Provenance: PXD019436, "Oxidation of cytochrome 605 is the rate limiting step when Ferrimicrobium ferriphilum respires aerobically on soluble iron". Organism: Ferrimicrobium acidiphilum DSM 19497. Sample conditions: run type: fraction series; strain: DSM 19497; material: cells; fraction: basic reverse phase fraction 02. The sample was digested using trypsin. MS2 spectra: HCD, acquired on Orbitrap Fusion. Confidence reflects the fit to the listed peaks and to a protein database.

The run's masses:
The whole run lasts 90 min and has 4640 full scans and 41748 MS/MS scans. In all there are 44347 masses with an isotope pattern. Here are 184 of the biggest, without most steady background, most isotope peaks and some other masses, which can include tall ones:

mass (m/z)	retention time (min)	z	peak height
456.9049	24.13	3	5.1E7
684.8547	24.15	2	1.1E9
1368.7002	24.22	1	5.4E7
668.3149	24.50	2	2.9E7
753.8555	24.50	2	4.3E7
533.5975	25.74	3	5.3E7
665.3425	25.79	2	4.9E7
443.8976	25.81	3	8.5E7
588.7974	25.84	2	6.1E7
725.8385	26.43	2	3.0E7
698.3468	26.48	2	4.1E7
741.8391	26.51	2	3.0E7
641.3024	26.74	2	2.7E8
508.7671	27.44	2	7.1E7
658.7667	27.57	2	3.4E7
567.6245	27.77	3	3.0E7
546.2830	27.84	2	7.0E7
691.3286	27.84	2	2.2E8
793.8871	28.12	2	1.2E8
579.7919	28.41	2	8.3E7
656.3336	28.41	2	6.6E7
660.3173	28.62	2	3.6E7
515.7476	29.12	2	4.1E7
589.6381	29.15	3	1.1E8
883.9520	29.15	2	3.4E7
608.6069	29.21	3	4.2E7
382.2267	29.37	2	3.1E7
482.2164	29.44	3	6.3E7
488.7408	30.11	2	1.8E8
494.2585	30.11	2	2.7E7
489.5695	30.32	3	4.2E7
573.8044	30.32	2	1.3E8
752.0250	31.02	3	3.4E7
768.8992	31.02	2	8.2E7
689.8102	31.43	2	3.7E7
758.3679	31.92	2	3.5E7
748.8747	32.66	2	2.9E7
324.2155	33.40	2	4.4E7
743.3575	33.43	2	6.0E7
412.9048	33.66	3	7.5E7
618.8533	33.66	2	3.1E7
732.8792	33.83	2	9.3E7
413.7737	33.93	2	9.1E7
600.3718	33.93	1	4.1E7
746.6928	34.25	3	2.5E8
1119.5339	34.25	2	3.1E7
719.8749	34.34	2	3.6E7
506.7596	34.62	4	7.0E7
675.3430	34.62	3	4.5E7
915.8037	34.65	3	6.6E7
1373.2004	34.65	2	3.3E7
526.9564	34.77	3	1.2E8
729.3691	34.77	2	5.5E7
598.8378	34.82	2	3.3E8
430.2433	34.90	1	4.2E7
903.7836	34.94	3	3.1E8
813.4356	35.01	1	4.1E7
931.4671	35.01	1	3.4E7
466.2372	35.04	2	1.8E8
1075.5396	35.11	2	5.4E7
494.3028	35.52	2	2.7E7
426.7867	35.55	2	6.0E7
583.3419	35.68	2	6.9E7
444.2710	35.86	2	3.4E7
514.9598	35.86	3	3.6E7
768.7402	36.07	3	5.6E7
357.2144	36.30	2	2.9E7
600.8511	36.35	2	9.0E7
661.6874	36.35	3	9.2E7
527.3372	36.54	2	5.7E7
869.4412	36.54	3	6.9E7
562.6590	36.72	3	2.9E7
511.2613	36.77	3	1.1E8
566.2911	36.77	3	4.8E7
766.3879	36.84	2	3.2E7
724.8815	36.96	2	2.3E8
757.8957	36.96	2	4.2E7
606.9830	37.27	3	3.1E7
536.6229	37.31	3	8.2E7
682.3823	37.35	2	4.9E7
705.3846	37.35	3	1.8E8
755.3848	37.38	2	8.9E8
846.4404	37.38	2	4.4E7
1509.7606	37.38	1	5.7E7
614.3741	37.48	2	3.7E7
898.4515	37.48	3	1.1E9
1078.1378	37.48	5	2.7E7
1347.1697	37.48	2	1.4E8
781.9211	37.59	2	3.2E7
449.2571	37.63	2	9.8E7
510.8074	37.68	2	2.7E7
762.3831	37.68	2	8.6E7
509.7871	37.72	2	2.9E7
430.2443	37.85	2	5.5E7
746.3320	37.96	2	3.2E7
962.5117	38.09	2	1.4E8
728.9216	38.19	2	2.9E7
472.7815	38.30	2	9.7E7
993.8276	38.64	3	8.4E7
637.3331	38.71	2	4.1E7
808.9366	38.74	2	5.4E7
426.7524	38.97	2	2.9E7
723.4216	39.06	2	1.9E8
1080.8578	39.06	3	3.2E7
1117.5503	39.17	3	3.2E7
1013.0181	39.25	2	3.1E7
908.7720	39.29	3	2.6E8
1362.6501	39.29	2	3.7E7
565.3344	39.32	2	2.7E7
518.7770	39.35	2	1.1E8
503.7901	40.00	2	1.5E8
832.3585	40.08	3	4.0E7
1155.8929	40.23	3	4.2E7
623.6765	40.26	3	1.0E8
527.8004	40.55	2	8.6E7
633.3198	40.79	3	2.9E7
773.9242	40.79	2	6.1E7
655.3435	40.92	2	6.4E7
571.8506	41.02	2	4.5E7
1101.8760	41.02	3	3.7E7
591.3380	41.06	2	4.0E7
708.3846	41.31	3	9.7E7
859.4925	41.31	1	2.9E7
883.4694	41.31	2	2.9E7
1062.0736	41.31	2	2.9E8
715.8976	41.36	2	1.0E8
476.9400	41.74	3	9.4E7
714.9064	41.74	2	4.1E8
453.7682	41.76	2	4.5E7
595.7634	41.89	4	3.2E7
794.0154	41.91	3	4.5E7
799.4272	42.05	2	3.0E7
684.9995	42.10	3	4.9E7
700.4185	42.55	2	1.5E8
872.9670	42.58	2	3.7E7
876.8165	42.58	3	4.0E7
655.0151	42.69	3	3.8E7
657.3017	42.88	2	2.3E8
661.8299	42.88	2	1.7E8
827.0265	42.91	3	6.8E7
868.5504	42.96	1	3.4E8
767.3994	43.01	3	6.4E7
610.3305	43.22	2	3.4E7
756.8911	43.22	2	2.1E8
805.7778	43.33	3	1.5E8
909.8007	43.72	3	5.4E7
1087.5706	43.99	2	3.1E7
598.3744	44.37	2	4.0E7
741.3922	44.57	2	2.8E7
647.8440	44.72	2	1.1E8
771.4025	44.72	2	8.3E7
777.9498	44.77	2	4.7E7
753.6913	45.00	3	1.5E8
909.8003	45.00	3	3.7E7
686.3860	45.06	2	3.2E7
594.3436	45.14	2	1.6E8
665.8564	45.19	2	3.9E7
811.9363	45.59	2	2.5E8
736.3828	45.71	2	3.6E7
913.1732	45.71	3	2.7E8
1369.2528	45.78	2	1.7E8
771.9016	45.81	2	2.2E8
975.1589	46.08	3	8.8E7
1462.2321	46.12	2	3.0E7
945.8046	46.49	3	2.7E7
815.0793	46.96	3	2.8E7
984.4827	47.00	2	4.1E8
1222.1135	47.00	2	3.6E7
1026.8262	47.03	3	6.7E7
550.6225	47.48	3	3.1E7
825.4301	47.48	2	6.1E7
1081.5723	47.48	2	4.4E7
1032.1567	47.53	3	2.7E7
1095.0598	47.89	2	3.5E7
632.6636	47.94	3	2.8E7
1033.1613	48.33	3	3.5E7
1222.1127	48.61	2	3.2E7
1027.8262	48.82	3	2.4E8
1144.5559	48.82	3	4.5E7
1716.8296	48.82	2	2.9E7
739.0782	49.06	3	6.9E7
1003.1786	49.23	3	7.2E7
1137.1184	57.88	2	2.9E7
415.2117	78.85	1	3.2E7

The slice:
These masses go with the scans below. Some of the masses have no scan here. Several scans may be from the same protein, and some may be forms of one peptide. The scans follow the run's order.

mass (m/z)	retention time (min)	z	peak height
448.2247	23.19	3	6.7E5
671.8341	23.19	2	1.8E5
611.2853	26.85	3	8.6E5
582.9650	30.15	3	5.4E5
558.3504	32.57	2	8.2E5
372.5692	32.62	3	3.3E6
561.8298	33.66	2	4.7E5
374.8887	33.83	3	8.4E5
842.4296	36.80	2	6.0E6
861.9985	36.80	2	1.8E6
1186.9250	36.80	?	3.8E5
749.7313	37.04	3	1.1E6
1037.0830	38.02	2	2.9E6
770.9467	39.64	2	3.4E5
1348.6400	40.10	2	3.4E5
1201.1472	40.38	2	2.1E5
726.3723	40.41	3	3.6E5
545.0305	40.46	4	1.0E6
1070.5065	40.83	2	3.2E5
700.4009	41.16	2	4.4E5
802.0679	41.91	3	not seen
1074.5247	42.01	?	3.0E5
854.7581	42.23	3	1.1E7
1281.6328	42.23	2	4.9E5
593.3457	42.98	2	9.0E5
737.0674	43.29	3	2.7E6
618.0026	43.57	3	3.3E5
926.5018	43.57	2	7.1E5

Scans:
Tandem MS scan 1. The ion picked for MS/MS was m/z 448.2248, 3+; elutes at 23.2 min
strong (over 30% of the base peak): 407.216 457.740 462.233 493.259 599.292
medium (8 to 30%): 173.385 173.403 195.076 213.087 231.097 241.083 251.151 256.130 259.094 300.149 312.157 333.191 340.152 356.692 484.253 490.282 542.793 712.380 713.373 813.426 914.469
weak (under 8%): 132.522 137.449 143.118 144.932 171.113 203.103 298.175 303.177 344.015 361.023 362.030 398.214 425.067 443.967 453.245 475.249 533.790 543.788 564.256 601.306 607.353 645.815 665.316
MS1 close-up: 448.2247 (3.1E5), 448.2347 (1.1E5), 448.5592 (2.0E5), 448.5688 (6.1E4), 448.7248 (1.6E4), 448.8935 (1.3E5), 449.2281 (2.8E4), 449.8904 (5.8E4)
Likeliest peptide: EEVATTLHEASR
Probability correct: 0.99
Labelled peaks: 493.259 is y9++, 457.740 is y8++, 599.292 is y5, 462.233 is y4, 407.216 is y7++, 300.149 is y5++, 542.793 is y10++, 484.253 is y9-H2O++, 813.426 is y7, 712.380 is y6, 356.692 is y6++, 340.152 is b3-H2O, 241.083 is b2-H2O, 914.469 is y8, 231.097 is a2, 259.094 is b2, 333.191 is y3, 251.151 is internal LH, 533.790 is y10-H2O++, 398.214 is y7-H2O++, 171.113 is internal VA, 203.103 is internal TT, 453.245 is internal TTLH, 143.118 is internal VA-CO

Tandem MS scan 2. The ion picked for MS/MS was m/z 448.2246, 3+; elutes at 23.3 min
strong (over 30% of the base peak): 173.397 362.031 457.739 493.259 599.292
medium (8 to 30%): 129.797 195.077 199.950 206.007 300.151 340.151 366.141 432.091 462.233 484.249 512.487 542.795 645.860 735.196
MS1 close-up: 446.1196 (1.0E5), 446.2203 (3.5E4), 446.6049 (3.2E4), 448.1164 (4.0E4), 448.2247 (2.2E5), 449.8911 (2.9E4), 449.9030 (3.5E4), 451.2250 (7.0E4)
The same precursor as scan 1 and at about the same time. Recurring here: that scan's y4, y5, y5++, y8++, y9++ and y10++.
Likeliest peptide: EEVATTLHEASR
Probability correct: 0.90
Labelled peaks: 493.259 is y9++, 457.739 is y8++, 599.292 is y5, 542.795 is y10++, 300.151 is y5++, 484.249 is y9-H2O++, 462.233 is y4, 340.151 is b3-H2O

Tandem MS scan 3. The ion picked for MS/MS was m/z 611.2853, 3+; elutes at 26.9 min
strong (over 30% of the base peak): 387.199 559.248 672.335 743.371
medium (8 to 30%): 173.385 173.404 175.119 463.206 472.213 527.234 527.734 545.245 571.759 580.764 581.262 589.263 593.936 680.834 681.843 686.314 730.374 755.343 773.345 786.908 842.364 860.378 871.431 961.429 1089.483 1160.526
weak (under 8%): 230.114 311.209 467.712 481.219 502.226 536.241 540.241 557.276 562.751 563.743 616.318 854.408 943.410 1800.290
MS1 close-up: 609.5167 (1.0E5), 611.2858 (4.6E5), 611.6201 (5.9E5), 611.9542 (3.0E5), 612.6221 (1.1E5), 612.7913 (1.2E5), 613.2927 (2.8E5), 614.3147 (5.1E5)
Likeliest peptide: GDRDLESSTQALGDPDR
Probability correct: 0.99
Labelled peaks: 559.248 is y5, 387.199 is y3, 743.371 is y7, 672.335 is y6, 1160.526 is b11, 686.314 is b6, 961.429 is b9, 773.345 is b7, 860.378 is b8, 871.431 is y8, 472.213 is b9-H2O++, 581.262 is b11++ 13C, 580.764 is b11++, 175.119 is y1, 842.364 is b8-H2O, 1089.483 is b10, 571.759 is b11-H2O++, 545.245 is b10++, 755.343 is b7-H2O, 943.410 is b9-H2O, 502.226 is y4, 854.408 is y8-NH3, 536.241 is b10-H2O++, 557.276 is b5, 481.219 is b9++, 540.241 is b5-NH3, 230.114 is internal TQ

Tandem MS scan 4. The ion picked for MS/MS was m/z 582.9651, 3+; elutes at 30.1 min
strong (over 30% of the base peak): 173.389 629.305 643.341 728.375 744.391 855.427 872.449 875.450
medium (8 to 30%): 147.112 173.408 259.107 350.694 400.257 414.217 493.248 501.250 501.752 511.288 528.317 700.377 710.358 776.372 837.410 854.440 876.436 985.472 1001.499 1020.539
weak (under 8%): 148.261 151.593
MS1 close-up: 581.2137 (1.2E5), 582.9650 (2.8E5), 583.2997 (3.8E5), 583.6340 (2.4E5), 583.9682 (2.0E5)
Likeliest peptide: YLHSGAVFQTDQGPVK
Probability correct: 0.99
Labelled peaks: 728.375 is b7, 744.391 is y7, 629.305 is b6, 855.427 is y8-NH3, 872.449 is y8, 643.341 is y6, 875.450 is b8, 854.440 is y8-H2O, 528.317 is y5, 700.377 is a7, 400.257 is y4, 710.358 is b7-H2O, 511.288 is y5-NH3, 501.752 is y9-NH3++, 501.250 is b4, 147.112 is y1, 414.217 is b3, 1001.499 is y9-H2O, 493.248 is b9-H2O++

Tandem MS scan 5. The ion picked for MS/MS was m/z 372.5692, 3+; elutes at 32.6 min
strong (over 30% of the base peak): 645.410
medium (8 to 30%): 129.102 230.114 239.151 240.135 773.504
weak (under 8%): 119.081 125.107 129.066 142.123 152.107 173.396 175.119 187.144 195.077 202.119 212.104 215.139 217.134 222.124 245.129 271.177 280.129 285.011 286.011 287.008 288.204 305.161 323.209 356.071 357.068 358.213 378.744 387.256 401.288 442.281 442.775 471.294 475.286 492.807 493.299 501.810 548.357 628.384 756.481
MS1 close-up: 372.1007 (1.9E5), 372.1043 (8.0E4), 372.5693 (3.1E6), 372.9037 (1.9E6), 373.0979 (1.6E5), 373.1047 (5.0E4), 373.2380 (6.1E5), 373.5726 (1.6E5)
Likeliest peptide: LTQKPFLLR
Probability correct: 0.99
Labelled peaks: 645.410 is y5, 773.504 is y6, 230.114 is internal TQ, 501.810 is y8++, 548.357 is y4, 387.256 is y6++, 442.775 is y7-NH3++, 187.144 is a2, 175.119 is y1, 401.288 is y3, 323.209 is y5++, 288.204 is y2, 358.213 is b6++, 628.384 is y5-NH3, 245.129 is internal PF, 215.139 is b2, 212.104 is internal TQ-H2O, 378.744 is y6-NH3++, 471.294 is b4, 217.134 is internal PF-CO, 493.299 is y8-NH3++, 492.807 is y8-H2O++, 202.119 is internal TQ-CO, 756.481 is y6-NH3, 271.177 is y2-NH3

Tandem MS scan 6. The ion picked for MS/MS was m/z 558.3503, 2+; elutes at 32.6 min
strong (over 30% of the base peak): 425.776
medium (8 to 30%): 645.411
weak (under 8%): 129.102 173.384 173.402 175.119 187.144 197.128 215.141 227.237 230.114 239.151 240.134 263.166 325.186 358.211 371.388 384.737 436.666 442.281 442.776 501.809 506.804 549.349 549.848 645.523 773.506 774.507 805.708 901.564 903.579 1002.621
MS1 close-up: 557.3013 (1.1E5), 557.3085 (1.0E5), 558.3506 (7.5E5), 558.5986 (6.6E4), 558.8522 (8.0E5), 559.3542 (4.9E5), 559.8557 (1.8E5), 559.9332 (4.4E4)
Same neutral mass as scan 5, in a different charge state and at about the same time. Shared peaks include scan 5's b2, b6++, y1, y5, y6 and y8++.
Likeliest peptide: LTQKPFLLR
Probability correct: 0.99
Labelled peaks: 645.411 is y5, 549.848 is precursor-H2O++ 13C, 549.349 is precursor-H2O++, 901.564 is y7, 501.809 is y8++, 773.506 is y6, 442.776 is y7-NH3++, 325.186 is b3-H2O, 215.141 is b2, 187.144 is a2, 175.119 is y1, 197.128 is b2-H2O, 1002.621 is y8, 358.211 is b6++

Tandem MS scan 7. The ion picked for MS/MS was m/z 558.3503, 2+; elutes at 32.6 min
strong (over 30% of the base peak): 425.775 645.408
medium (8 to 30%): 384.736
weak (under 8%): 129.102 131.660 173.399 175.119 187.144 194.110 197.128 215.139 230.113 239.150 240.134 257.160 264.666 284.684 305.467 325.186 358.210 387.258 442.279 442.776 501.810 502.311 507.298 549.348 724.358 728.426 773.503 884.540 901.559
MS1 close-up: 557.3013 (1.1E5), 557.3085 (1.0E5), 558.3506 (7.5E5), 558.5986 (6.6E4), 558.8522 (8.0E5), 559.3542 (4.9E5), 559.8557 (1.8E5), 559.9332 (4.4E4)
The same precursor as scan 6 and at about the same time. The peaks in common include scan 6's b2, b6++, y1, y5, y6, y7 and y8++.
Likeliest peptide: LTQKPFLLR
Probability correct: 0.99
Labelled peaks: 645.408 is y5, 773.503 is y6, 901.559 is y7, 549.348 is precursor-H2O++, 502.311 is y8++ 13C, 501.810 is y8++, 325.186 is b3-H2O, 442.776 is y7-NH3++, 175.119 is y1, 187.144 is a2, 884.540 is y7-NH3, 358.210 is b6++, 387.258 is y6++, 197.128 is b2-H2O, 215.139 is b2

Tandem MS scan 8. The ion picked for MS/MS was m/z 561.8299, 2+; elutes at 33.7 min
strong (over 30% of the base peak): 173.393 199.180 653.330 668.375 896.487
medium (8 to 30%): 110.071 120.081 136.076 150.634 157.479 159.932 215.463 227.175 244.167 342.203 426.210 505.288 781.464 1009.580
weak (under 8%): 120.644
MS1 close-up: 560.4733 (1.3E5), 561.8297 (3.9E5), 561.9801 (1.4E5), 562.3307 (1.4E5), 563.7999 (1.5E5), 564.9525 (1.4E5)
Likeliest peptide: LLDISSHLPK
Probability correct: 0.99
Labelled peaks: 896.487 is y8, 199.180 is a2, 668.375 is y6, 342.203 is b3, 505.288 is y9++, 110.071 is H immonium, 1009.580 is y9, 781.464 is y7, 227.175 is b2, 244.167 is y2

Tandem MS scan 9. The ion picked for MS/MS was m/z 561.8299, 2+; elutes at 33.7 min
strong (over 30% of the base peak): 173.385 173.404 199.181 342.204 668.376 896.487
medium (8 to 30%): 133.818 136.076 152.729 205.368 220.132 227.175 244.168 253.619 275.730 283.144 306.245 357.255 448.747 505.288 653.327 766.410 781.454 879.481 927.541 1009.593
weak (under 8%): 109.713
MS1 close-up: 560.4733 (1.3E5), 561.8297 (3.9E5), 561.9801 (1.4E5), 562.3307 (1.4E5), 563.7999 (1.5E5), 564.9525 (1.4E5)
Same precursor as scan 8 and at about the same time. Recurring here: that scan's b2, b3, y2, y6, y7, y8 and y9++.
Likeliest peptide: LLDISSHLPK
Probability correct: 0.99
Labelled peaks: 896.487 is y8, 199.181 is a2, 668.376 is y6, 342.204 is b3, 448.747 is y8++, 227.175 is b2, 505.288 is y9++, 781.454 is y7, 244.168 is y2, 766.410 is b7, 357.255 is y3

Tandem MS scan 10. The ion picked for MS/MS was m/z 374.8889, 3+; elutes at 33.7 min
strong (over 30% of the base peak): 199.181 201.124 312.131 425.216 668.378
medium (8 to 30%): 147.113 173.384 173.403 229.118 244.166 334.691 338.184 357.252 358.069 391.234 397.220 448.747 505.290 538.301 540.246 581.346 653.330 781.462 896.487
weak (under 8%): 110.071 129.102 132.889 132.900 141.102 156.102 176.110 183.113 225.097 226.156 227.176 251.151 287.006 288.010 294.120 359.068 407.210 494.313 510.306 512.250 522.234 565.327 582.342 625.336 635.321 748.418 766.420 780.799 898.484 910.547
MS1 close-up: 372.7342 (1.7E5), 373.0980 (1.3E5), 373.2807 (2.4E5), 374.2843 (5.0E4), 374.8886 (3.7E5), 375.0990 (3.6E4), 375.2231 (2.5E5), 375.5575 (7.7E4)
Same neutral mass as scan 8, at another charge and at about the same time. The peaks in common include that scan's b2, y2, y6, y7, y8 and y9++.
Likeliest peptide: LLDISSHLPK
Probability correct: 0.99
Labelled peaks: 668.378 is y6, 199.181 is a2, 425.216 is internal ISSH, 312.131 is internal SSH, 244.166 is y2, 781.462 is y7, 896.487 is y8, 581.346 is y5, 391.234 is y7++, 448.747 is y8++, 357.252 is y3, 334.691 is y6++, 147.113 is y1, 338.184 is internal SHL, 505.290 is y9++, 494.313 is y4, 294.120 is internal SSH-H2O, 129.102 is y1-H2O, 227.176 is b2, 226.156 is y2-H2O, 766.420 is b7, 110.071 is H immonium

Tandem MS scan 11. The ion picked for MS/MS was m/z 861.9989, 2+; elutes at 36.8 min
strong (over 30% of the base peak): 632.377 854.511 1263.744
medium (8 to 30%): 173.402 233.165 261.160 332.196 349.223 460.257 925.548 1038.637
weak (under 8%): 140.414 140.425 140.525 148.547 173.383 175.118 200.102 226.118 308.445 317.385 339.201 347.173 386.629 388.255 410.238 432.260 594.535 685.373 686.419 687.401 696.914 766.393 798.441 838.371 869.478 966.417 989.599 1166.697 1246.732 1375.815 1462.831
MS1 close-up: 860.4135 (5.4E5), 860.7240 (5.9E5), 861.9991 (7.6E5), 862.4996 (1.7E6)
Likeliest peptide: IFAQPQIAPAQAVLQK
Probability correct: 0.99
Labelled peaks: 1263.744 is y12, 854.511 is y8, 632.377 is y12++, 925.548 is y9, 261.160 is b2, 460.257 is b4, 1038.637 is y10, 332.196 is b3, 233.165 is a2, 347.173 is internal FAQ, 226.118 is internal QP, 685.373 is b6, 869.478 is b8, 388.255 is y3, 339.201 is internal PQI, 798.441 is b7, 432.260 is a4, 1166.697 is y11, 410.238 is internal PQIA, 1462.831 is y14, 1246.732 is y12-NH3, 686.419 is y6, 200.102 is internal AQ

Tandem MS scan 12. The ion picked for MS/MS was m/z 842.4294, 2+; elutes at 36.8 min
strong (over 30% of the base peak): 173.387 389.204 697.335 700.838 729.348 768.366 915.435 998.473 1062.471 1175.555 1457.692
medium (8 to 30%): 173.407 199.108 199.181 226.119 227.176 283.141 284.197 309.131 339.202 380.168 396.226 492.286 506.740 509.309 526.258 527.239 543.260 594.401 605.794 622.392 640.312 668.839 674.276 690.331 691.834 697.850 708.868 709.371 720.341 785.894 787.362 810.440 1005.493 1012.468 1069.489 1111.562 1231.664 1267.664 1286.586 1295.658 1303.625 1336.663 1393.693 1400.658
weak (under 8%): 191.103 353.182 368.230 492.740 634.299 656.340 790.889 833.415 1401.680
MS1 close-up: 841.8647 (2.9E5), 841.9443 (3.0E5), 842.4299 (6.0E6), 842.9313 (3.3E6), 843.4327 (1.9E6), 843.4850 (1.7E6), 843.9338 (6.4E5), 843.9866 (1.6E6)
Likeliest peptide: LLGPQLM(ox)FAGGGHPTTA
Probability correct: 0.99
Labelled peaks: 1062.471 is y11, 697.335 is y8, 915.435 is y10, 700.838 is y14++, 729.348 is y15++, 389.204 is y4, 1175.555 is y12, 768.366 is y9, 998.473 is y11-CH4SO, 1457.692 is y15, 1111.562 is y12-CH4SO, 199.181 is a2, 283.141 is internal GPQ, 1295.658 is b13, 396.226 is internal LGPQ, 1393.693 is y15-CH4SO, 226.119 is internal PQ, 668.839 is y14-CH4SO++, 640.312 is y7, 509.309 is b5, 785.894 is y16++, 1231.664 is b13-CH4SO, 1400.658 is y14, 227.176 is b2, 622.392 is b6, 1303.625 is y13, 492.286 is b5-NH3, 309.131 is internal GGGH, 526.258 is y5, 1267.664 is a13, 720.341 is y15-H2O++, 339.202 is internal PQL, 1336.663 is y14-CH4SO, 284.197 is b3, 199.108 is internal PT, 594.401 is a6, 1286.586 is y13-NH3, 691.834 is y14-H2O++, 191.103 is y2

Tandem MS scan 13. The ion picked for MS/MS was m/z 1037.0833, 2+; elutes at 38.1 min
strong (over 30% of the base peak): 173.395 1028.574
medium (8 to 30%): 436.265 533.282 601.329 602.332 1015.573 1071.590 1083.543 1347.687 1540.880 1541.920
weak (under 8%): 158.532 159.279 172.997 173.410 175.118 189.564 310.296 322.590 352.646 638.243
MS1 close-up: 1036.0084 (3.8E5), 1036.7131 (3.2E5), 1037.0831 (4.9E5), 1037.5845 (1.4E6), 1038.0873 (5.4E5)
Likeliest peptide: NYVRPVTLQPQYNLLVR
Probability correct: 0.60
Competing matches: another sequence or form (prob. 0.40)
Labelled peaks: 1028.574 is precursor-NH3++, 1540.880 is y13, 1071.590 is b9, 533.282 is b4, 175.118 is y1

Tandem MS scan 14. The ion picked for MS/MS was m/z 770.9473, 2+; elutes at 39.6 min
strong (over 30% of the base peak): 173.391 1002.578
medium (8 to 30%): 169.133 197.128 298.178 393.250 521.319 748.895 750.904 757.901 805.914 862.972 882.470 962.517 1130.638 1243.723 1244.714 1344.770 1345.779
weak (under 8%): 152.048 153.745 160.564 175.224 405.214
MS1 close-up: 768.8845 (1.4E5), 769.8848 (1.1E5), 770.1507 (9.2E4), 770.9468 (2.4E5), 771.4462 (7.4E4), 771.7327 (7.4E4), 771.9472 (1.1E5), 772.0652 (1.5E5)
Likeliest peptide: PVTLQPQYNLLVR
Probability correct: 0.90
Labelled peaks: 1002.578 is y8, 1130.638 is y9, 298.178 is b3, 197.128 is b2, 1243.723 is y10, 1344.770 is y11, 393.250 is b4-H2O, 169.133 is a2

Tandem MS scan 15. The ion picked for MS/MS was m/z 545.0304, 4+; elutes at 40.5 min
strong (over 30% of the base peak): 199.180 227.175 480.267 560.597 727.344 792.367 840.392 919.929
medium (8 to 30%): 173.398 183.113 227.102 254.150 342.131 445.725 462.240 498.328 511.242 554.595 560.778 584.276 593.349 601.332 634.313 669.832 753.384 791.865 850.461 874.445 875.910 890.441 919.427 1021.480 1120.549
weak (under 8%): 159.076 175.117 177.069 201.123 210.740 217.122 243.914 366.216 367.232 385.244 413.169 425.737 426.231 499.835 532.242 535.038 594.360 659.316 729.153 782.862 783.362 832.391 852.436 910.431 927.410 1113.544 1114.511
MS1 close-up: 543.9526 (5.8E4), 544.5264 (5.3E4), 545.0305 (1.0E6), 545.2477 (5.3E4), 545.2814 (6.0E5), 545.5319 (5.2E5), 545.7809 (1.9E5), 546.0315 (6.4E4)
Likeliest peptide: LLLSAPEDAFVMHC(cam)LPAHR
Probability correct: 0.99
Labelled peaks: 560.597 is y14+++, 840.392 is y14++, 199.180 is a2, 727.344 is y12++, 227.175 is b2, 480.267 is y4, 919.929 is y16++ 13C, 792.367 is y13++ 13C, 669.832 is y11++, 753.384 is y6, 919.427 is y16++, 634.313 is y10++, 791.865 is y13++, 875.910 is y15++, 560.778 is y9++, 584.276 is y15+++, 890.441 is y7, 1021.480 is y8, 593.349 is y5, 445.725 is y7++, 342.131 is internal PED, 511.242 is y8++, 183.113 is internal LS-H2O, 498.328 is b5, 227.102 is internal PE, 1120.549 is y9, 783.362 is y13-H2O++ 13C, 201.123 is internal LS, 782.862 is y13-H2O++, 175.117 is y1, 385.244 is internal LLSA, 413.169 is internal APED, 159.076 is internal SA

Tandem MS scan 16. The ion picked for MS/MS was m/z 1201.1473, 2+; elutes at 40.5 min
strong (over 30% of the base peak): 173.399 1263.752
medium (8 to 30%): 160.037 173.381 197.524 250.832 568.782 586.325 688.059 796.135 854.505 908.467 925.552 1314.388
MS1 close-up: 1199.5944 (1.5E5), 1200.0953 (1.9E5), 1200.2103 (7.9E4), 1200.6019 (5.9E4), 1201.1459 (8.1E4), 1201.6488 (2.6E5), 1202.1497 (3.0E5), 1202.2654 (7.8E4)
Against scan 11, the neutral mass is about 678.30 Da heavier. The peaks in common include that scan's y8, y9 and y12.
Likeliest peptide: YVTSNNIFAQPQIAPAQAVLQK
Probability correct: 0.60
Competing matches: another sequence or form (prob. 0.40)
Labelled peaks: 1263.752 is y12, 854.505 is y8, 925.552 is y9

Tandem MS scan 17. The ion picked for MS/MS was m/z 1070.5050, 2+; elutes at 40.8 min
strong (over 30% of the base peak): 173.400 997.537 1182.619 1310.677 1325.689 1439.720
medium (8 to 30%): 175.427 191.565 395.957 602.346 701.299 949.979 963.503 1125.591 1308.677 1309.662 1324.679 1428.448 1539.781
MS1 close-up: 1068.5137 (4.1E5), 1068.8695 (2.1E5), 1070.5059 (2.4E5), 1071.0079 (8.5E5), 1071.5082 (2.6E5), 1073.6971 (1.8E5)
Likeliest peptide: YGYAM(ox)VEGAGGAPSVFSYGLK
Probability correct: 0.90
Labelled peaks: 1310.677 is y14, 1182.619 is y12, 1439.720 is y15, 997.537 is y9, 1125.591 is y11, 701.299 is b6

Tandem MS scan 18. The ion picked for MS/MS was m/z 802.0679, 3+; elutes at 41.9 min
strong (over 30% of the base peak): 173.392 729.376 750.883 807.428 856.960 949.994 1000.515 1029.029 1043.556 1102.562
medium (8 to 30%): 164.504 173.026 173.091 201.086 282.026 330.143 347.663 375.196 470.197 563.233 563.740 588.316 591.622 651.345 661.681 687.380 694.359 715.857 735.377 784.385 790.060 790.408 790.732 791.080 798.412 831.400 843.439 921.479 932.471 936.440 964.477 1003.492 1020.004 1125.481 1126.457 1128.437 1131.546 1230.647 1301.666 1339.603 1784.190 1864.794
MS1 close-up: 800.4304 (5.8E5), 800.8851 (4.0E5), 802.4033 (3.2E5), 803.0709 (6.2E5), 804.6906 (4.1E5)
Likeliest peptide: EAFGTGEVLAQAVQATHSFNQAK
Probability correct: 0.99
Labelled peaks: 1029.029 is y20++, 949.994 is y18++, 807.428 is y15++, 856.960 is y16++, 750.883 is y14++, 1102.562 is y21++, 1000.515 is y19++, 921.479 is y17++, 1131.546 is y10, 1301.666 is y12, 201.086 is b2, 1003.492 is y9, 694.359 is y6, 1020.004 is y20-H2O++, 964.477 is b19-NH3++, 1230.647 is y11, 932.471 is y8, 651.345 is y12++, 735.377 is y21+++, 330.143 is b3-H2O, 798.412 is y15-H2O++, 831.400 is y7, 173.091 is a2

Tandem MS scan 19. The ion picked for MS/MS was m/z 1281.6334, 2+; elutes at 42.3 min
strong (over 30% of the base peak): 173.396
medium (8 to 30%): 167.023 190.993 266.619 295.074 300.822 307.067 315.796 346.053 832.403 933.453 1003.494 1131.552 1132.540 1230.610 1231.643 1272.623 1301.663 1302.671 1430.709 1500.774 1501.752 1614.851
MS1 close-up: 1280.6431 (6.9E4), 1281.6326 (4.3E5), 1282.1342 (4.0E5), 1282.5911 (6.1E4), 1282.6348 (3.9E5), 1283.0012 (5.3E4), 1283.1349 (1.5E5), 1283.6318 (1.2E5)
Compared with scan 18, the neutral mass is about 158.07 Da heavier. The peaks in common include scan 18's y9, y10 and y12.
Likeliest peptide: SAEAFGTGEVLAQAVQATHSFNQAK
Probability correct: 0.60
Competing matches: another sequence or form (prob. 0.40)
Labelled peaks: 1500.774 is y14, 1230.610 is y11, 1131.552 is y10, 1302.671 is y12 13C, 1003.494 is y9, 1301.663 is y12, 1272.623 is precursor-H2O++

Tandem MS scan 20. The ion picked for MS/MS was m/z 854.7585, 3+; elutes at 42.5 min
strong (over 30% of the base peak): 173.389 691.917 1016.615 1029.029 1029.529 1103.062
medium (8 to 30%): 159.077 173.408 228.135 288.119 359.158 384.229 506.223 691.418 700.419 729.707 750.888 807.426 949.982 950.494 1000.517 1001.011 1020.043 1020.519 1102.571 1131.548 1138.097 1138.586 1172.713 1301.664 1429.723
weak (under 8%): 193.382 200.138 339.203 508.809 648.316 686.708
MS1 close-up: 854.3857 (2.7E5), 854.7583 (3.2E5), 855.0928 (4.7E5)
Against scan 18, the neutral mass is about 158.07 Da heavier. Shared peaks include scan 18's y10, y12, y14++, y15++, y18++, y19++, y20++ and y21++. Moved by the same mass: that scan's b2 to 359.158 (b4 here).
Likeliest peptide: SAEAFGTGEVLAQAVQATHSFNQAK
Probability correct: 0.90
Labelled peaks: 1029.529 is y20++ 13C, 1029.029 is y20++, 1102.571 is y21++, 1001.011 is y19++ 13C, 1020.519 is y20-NH3++, 807.426 is y15++, 288.119 is b3, 1000.517 is y19++, 159.077 is b2, 359.158 is b4, 384.229 is internal LAQA, 750.888 is y14++, 1131.548 is y10, 949.982 is y18++, 1138.097 is y22++, 1429.723 is y13, 1301.664 is y12, 506.223 is b5, 200.138 is y2-H2O

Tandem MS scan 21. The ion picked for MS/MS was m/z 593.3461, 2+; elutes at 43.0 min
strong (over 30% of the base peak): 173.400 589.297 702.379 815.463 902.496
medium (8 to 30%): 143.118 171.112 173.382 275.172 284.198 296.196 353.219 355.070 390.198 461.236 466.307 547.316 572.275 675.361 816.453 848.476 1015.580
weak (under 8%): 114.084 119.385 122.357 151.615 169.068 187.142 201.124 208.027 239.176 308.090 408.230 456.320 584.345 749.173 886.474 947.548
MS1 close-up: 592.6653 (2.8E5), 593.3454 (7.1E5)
Likeliest peptide: GLLSLIQADAGK
Probability correct: 0.99
Labelled peaks: 902.496 is y9, 702.379 is y7, 815.463 is y8, 589.297 is y6, 143.118 is a2, 1015.580 is y10, 171.112 is b2, 284.198 is b3, 353.219 is b4-H2O, 275.172 is y3, 461.236 is y5, 466.307 is b5-H2O, 390.198 is y4, 584.345 is precursor-H2O++, 201.124 is internal LS

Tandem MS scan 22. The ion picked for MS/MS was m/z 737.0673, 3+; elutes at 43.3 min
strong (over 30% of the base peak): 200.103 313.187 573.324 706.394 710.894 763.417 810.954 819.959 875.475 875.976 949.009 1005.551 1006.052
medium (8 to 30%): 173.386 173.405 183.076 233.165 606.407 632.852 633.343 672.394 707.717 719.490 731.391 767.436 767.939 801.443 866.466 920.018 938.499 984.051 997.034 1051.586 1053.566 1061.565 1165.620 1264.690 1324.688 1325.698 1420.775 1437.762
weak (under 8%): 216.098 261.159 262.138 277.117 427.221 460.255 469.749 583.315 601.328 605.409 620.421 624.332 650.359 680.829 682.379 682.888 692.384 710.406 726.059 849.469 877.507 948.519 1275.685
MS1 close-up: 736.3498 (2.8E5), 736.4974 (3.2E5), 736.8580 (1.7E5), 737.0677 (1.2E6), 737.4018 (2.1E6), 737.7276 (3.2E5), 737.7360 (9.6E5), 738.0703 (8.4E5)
Likeliest peptide: AQLFESLGVVNIHQ(deam)VPTLDK
Probability correct: 0.99
Labelled peaks: 1006.052 is y18++ 13C, 949.009 is y17++, 200.103 is b2, 875.976 is y16++ 13C, 1005.551 is y18++, 875.475 is y16++, 810.954 is y15++, 710.894 is y13++, 573.324 is y5, 313.187 is b3, 938.499 is y8, 1264.690 is y11, 1165.620 is y10, 767.939 is y14++ 13C, 183.076 is b2-NH3, 767.436 is y14++, 1420.775 is y13, 866.466 is y16-H2O++, 672.394 is y6, 801.443 is y7, 1051.586 is y9, 233.165 is internal LF-CO, 632.852 is y11++, 997.034 is y18-NH3++, 731.391 is precursor-NH3+++, 262.138 is y2, 624.332 is y11-NH3++, 583.315 is y10++, 261.159 is internal LF, 682.379 is y12++, 427.221 is internal Q(deam)VPT, 469.749 is y8++, 277.117 is internal FE, 460.255 is b4

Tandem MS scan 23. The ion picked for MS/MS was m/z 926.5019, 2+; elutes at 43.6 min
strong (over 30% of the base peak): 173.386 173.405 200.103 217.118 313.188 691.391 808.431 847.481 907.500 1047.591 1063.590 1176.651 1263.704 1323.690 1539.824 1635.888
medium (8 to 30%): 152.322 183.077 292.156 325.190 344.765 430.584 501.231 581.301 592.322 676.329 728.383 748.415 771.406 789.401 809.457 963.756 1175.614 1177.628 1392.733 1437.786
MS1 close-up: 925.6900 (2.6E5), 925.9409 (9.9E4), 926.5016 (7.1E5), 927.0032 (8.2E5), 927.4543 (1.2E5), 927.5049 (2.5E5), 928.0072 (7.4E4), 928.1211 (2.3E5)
Compared with scan 22, the neutral mass is about 357.19 Da lighter. Shared peaks include scan 22's b2 and b3. Shifted by that mass: that scan's y8 to 581.301 (y5 here), y10 to 808.431 (y7 here), y11 to 907.500 (y8 here), y13 to 1063.590 (y10 here).
Likeliest peptide: AQLFESLGVVNIHQVPT
Probability correct: 0.99
Labelled peaks: 1063.590 is y10, 1635.888 is b15, 217.118 is y2, 200.103 is b2, 1263.704 is y12, 313.188 is b3, 1539.824 is y14, 907.500 is y8, 808.431 is y7, 1392.733 is y13, 581.301 is y5, 676.329 is b6, 771.406 is b7-H2O, 325.190 is internal QVP, 183.077 is b2-NH3

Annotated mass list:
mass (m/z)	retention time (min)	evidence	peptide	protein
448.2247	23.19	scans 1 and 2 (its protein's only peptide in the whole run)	EEVATTLHEASR	Calcineurin-like phosphoesterase superfamily domain protein (A0A0D8FVY9) (rests on one peptide)
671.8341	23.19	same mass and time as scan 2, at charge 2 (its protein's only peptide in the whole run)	EEVATTLHEASR	Calcineurin-like phosphoesterase superfamily domain protein (A0A0D8FVY9) (rests on one peptide)
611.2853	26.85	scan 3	GDRDLESSTQALGDPDR	argF
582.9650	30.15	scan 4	YLHSGAVFQTDQGPVK	Leucine-binding protein domain-containing protein (A0A0D8FYA6)
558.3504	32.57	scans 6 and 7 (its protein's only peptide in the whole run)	LTQKPFLLR	naiP2 (rests on one peptide)
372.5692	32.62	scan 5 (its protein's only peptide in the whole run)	LTQKPFLLR	naiP2 (rests on one peptide)
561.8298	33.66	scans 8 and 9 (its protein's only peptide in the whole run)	LLDISSHLPK	Uncharacterized protein (A0A0D8FTZ5) (rests on one peptide)
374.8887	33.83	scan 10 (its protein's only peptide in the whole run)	LLDISSHLPK	Uncharacterized protein (A0A0D8FTZ5) (rests on one peptide)
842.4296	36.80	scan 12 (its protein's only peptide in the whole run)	LLGPQLM(ox)FAGGGHPTTA	lgt (rests on one peptide)
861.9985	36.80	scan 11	IFAQPQIAPAQAVLQK	Leucine-binding protein domain-containing protein (A0A0D8FYA6)
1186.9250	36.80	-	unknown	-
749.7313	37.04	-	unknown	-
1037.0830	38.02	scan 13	NYVRPVTLQPQYNLLVR (uncertain)	gpr4, if the peptide is right
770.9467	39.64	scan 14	PVTLQPQYNLLVR	gpr4
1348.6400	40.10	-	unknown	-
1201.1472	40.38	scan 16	YVTSNNIFAQPQIAPAQAVLQK (uncertain)	Leucine-binding protein domain-containing protein (A0A0D8FYA6), if the peptide is right
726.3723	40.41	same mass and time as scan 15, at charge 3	LLLSAPEDAFVMHC(cam)LPAHR	argF
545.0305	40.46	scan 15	LLLSAPEDAFVMHC(cam)LPAHR	argF
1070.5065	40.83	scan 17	YGYAM(ox)VEGAGGAPSVFSYGLK	Leucine-binding protein domain-containing protein (A0A0D8FYA6)
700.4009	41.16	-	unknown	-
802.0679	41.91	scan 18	EAFGTGEVLAQAVQATHSFNQAK	Leucine-binding protein domain-containing protein (A0A0D8FYA6)
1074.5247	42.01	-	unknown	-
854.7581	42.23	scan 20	SAEAFGTGEVLAQAVQATHSFNQAK	Leucine-binding protein domain-containing protein (A0A0D8FYA6)
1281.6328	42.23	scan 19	SAEAFGTGEVLAQAVQATHSFNQAK (uncertain)	Leucine-binding protein domain-containing protein (A0A0D8FYA6), if the peptide is right
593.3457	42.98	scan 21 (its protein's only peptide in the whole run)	GLLSLIQADAGK	nuoN (rests on one peptide)
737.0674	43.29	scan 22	AQLFESLGVVNIHQ(deam)VPTLDK	rplE
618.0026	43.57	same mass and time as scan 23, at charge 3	AQLFESLGVVNIHQVPT	rplE
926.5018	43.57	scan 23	AQLFESLGVVNIHQVPT	rplE

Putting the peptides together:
- Scans 3 and 15: 2 peptides of Ornithine carbamoyltransferase (argF, A0A0D8FQV4). These scans cover residues 84-100 and 335-353 of its 391 residues.
- Scans 4, 11, 17, 18 and 20: 5 peptides of Leucine-binding protein domain-containing protein (FEAC_09740, A0A0D8FYA6). These scans cover residues 145-165, 205-220, 340-364 and 368-383 of its 428 residues. Scans 16 and 19 may belong here too.
- Scans 22 and 23: 2 peptides of Large ribosomal subunit protein uL5 (rplE, A0A0D8FXN9). These scans cover residues 21-40 of its 189 residues.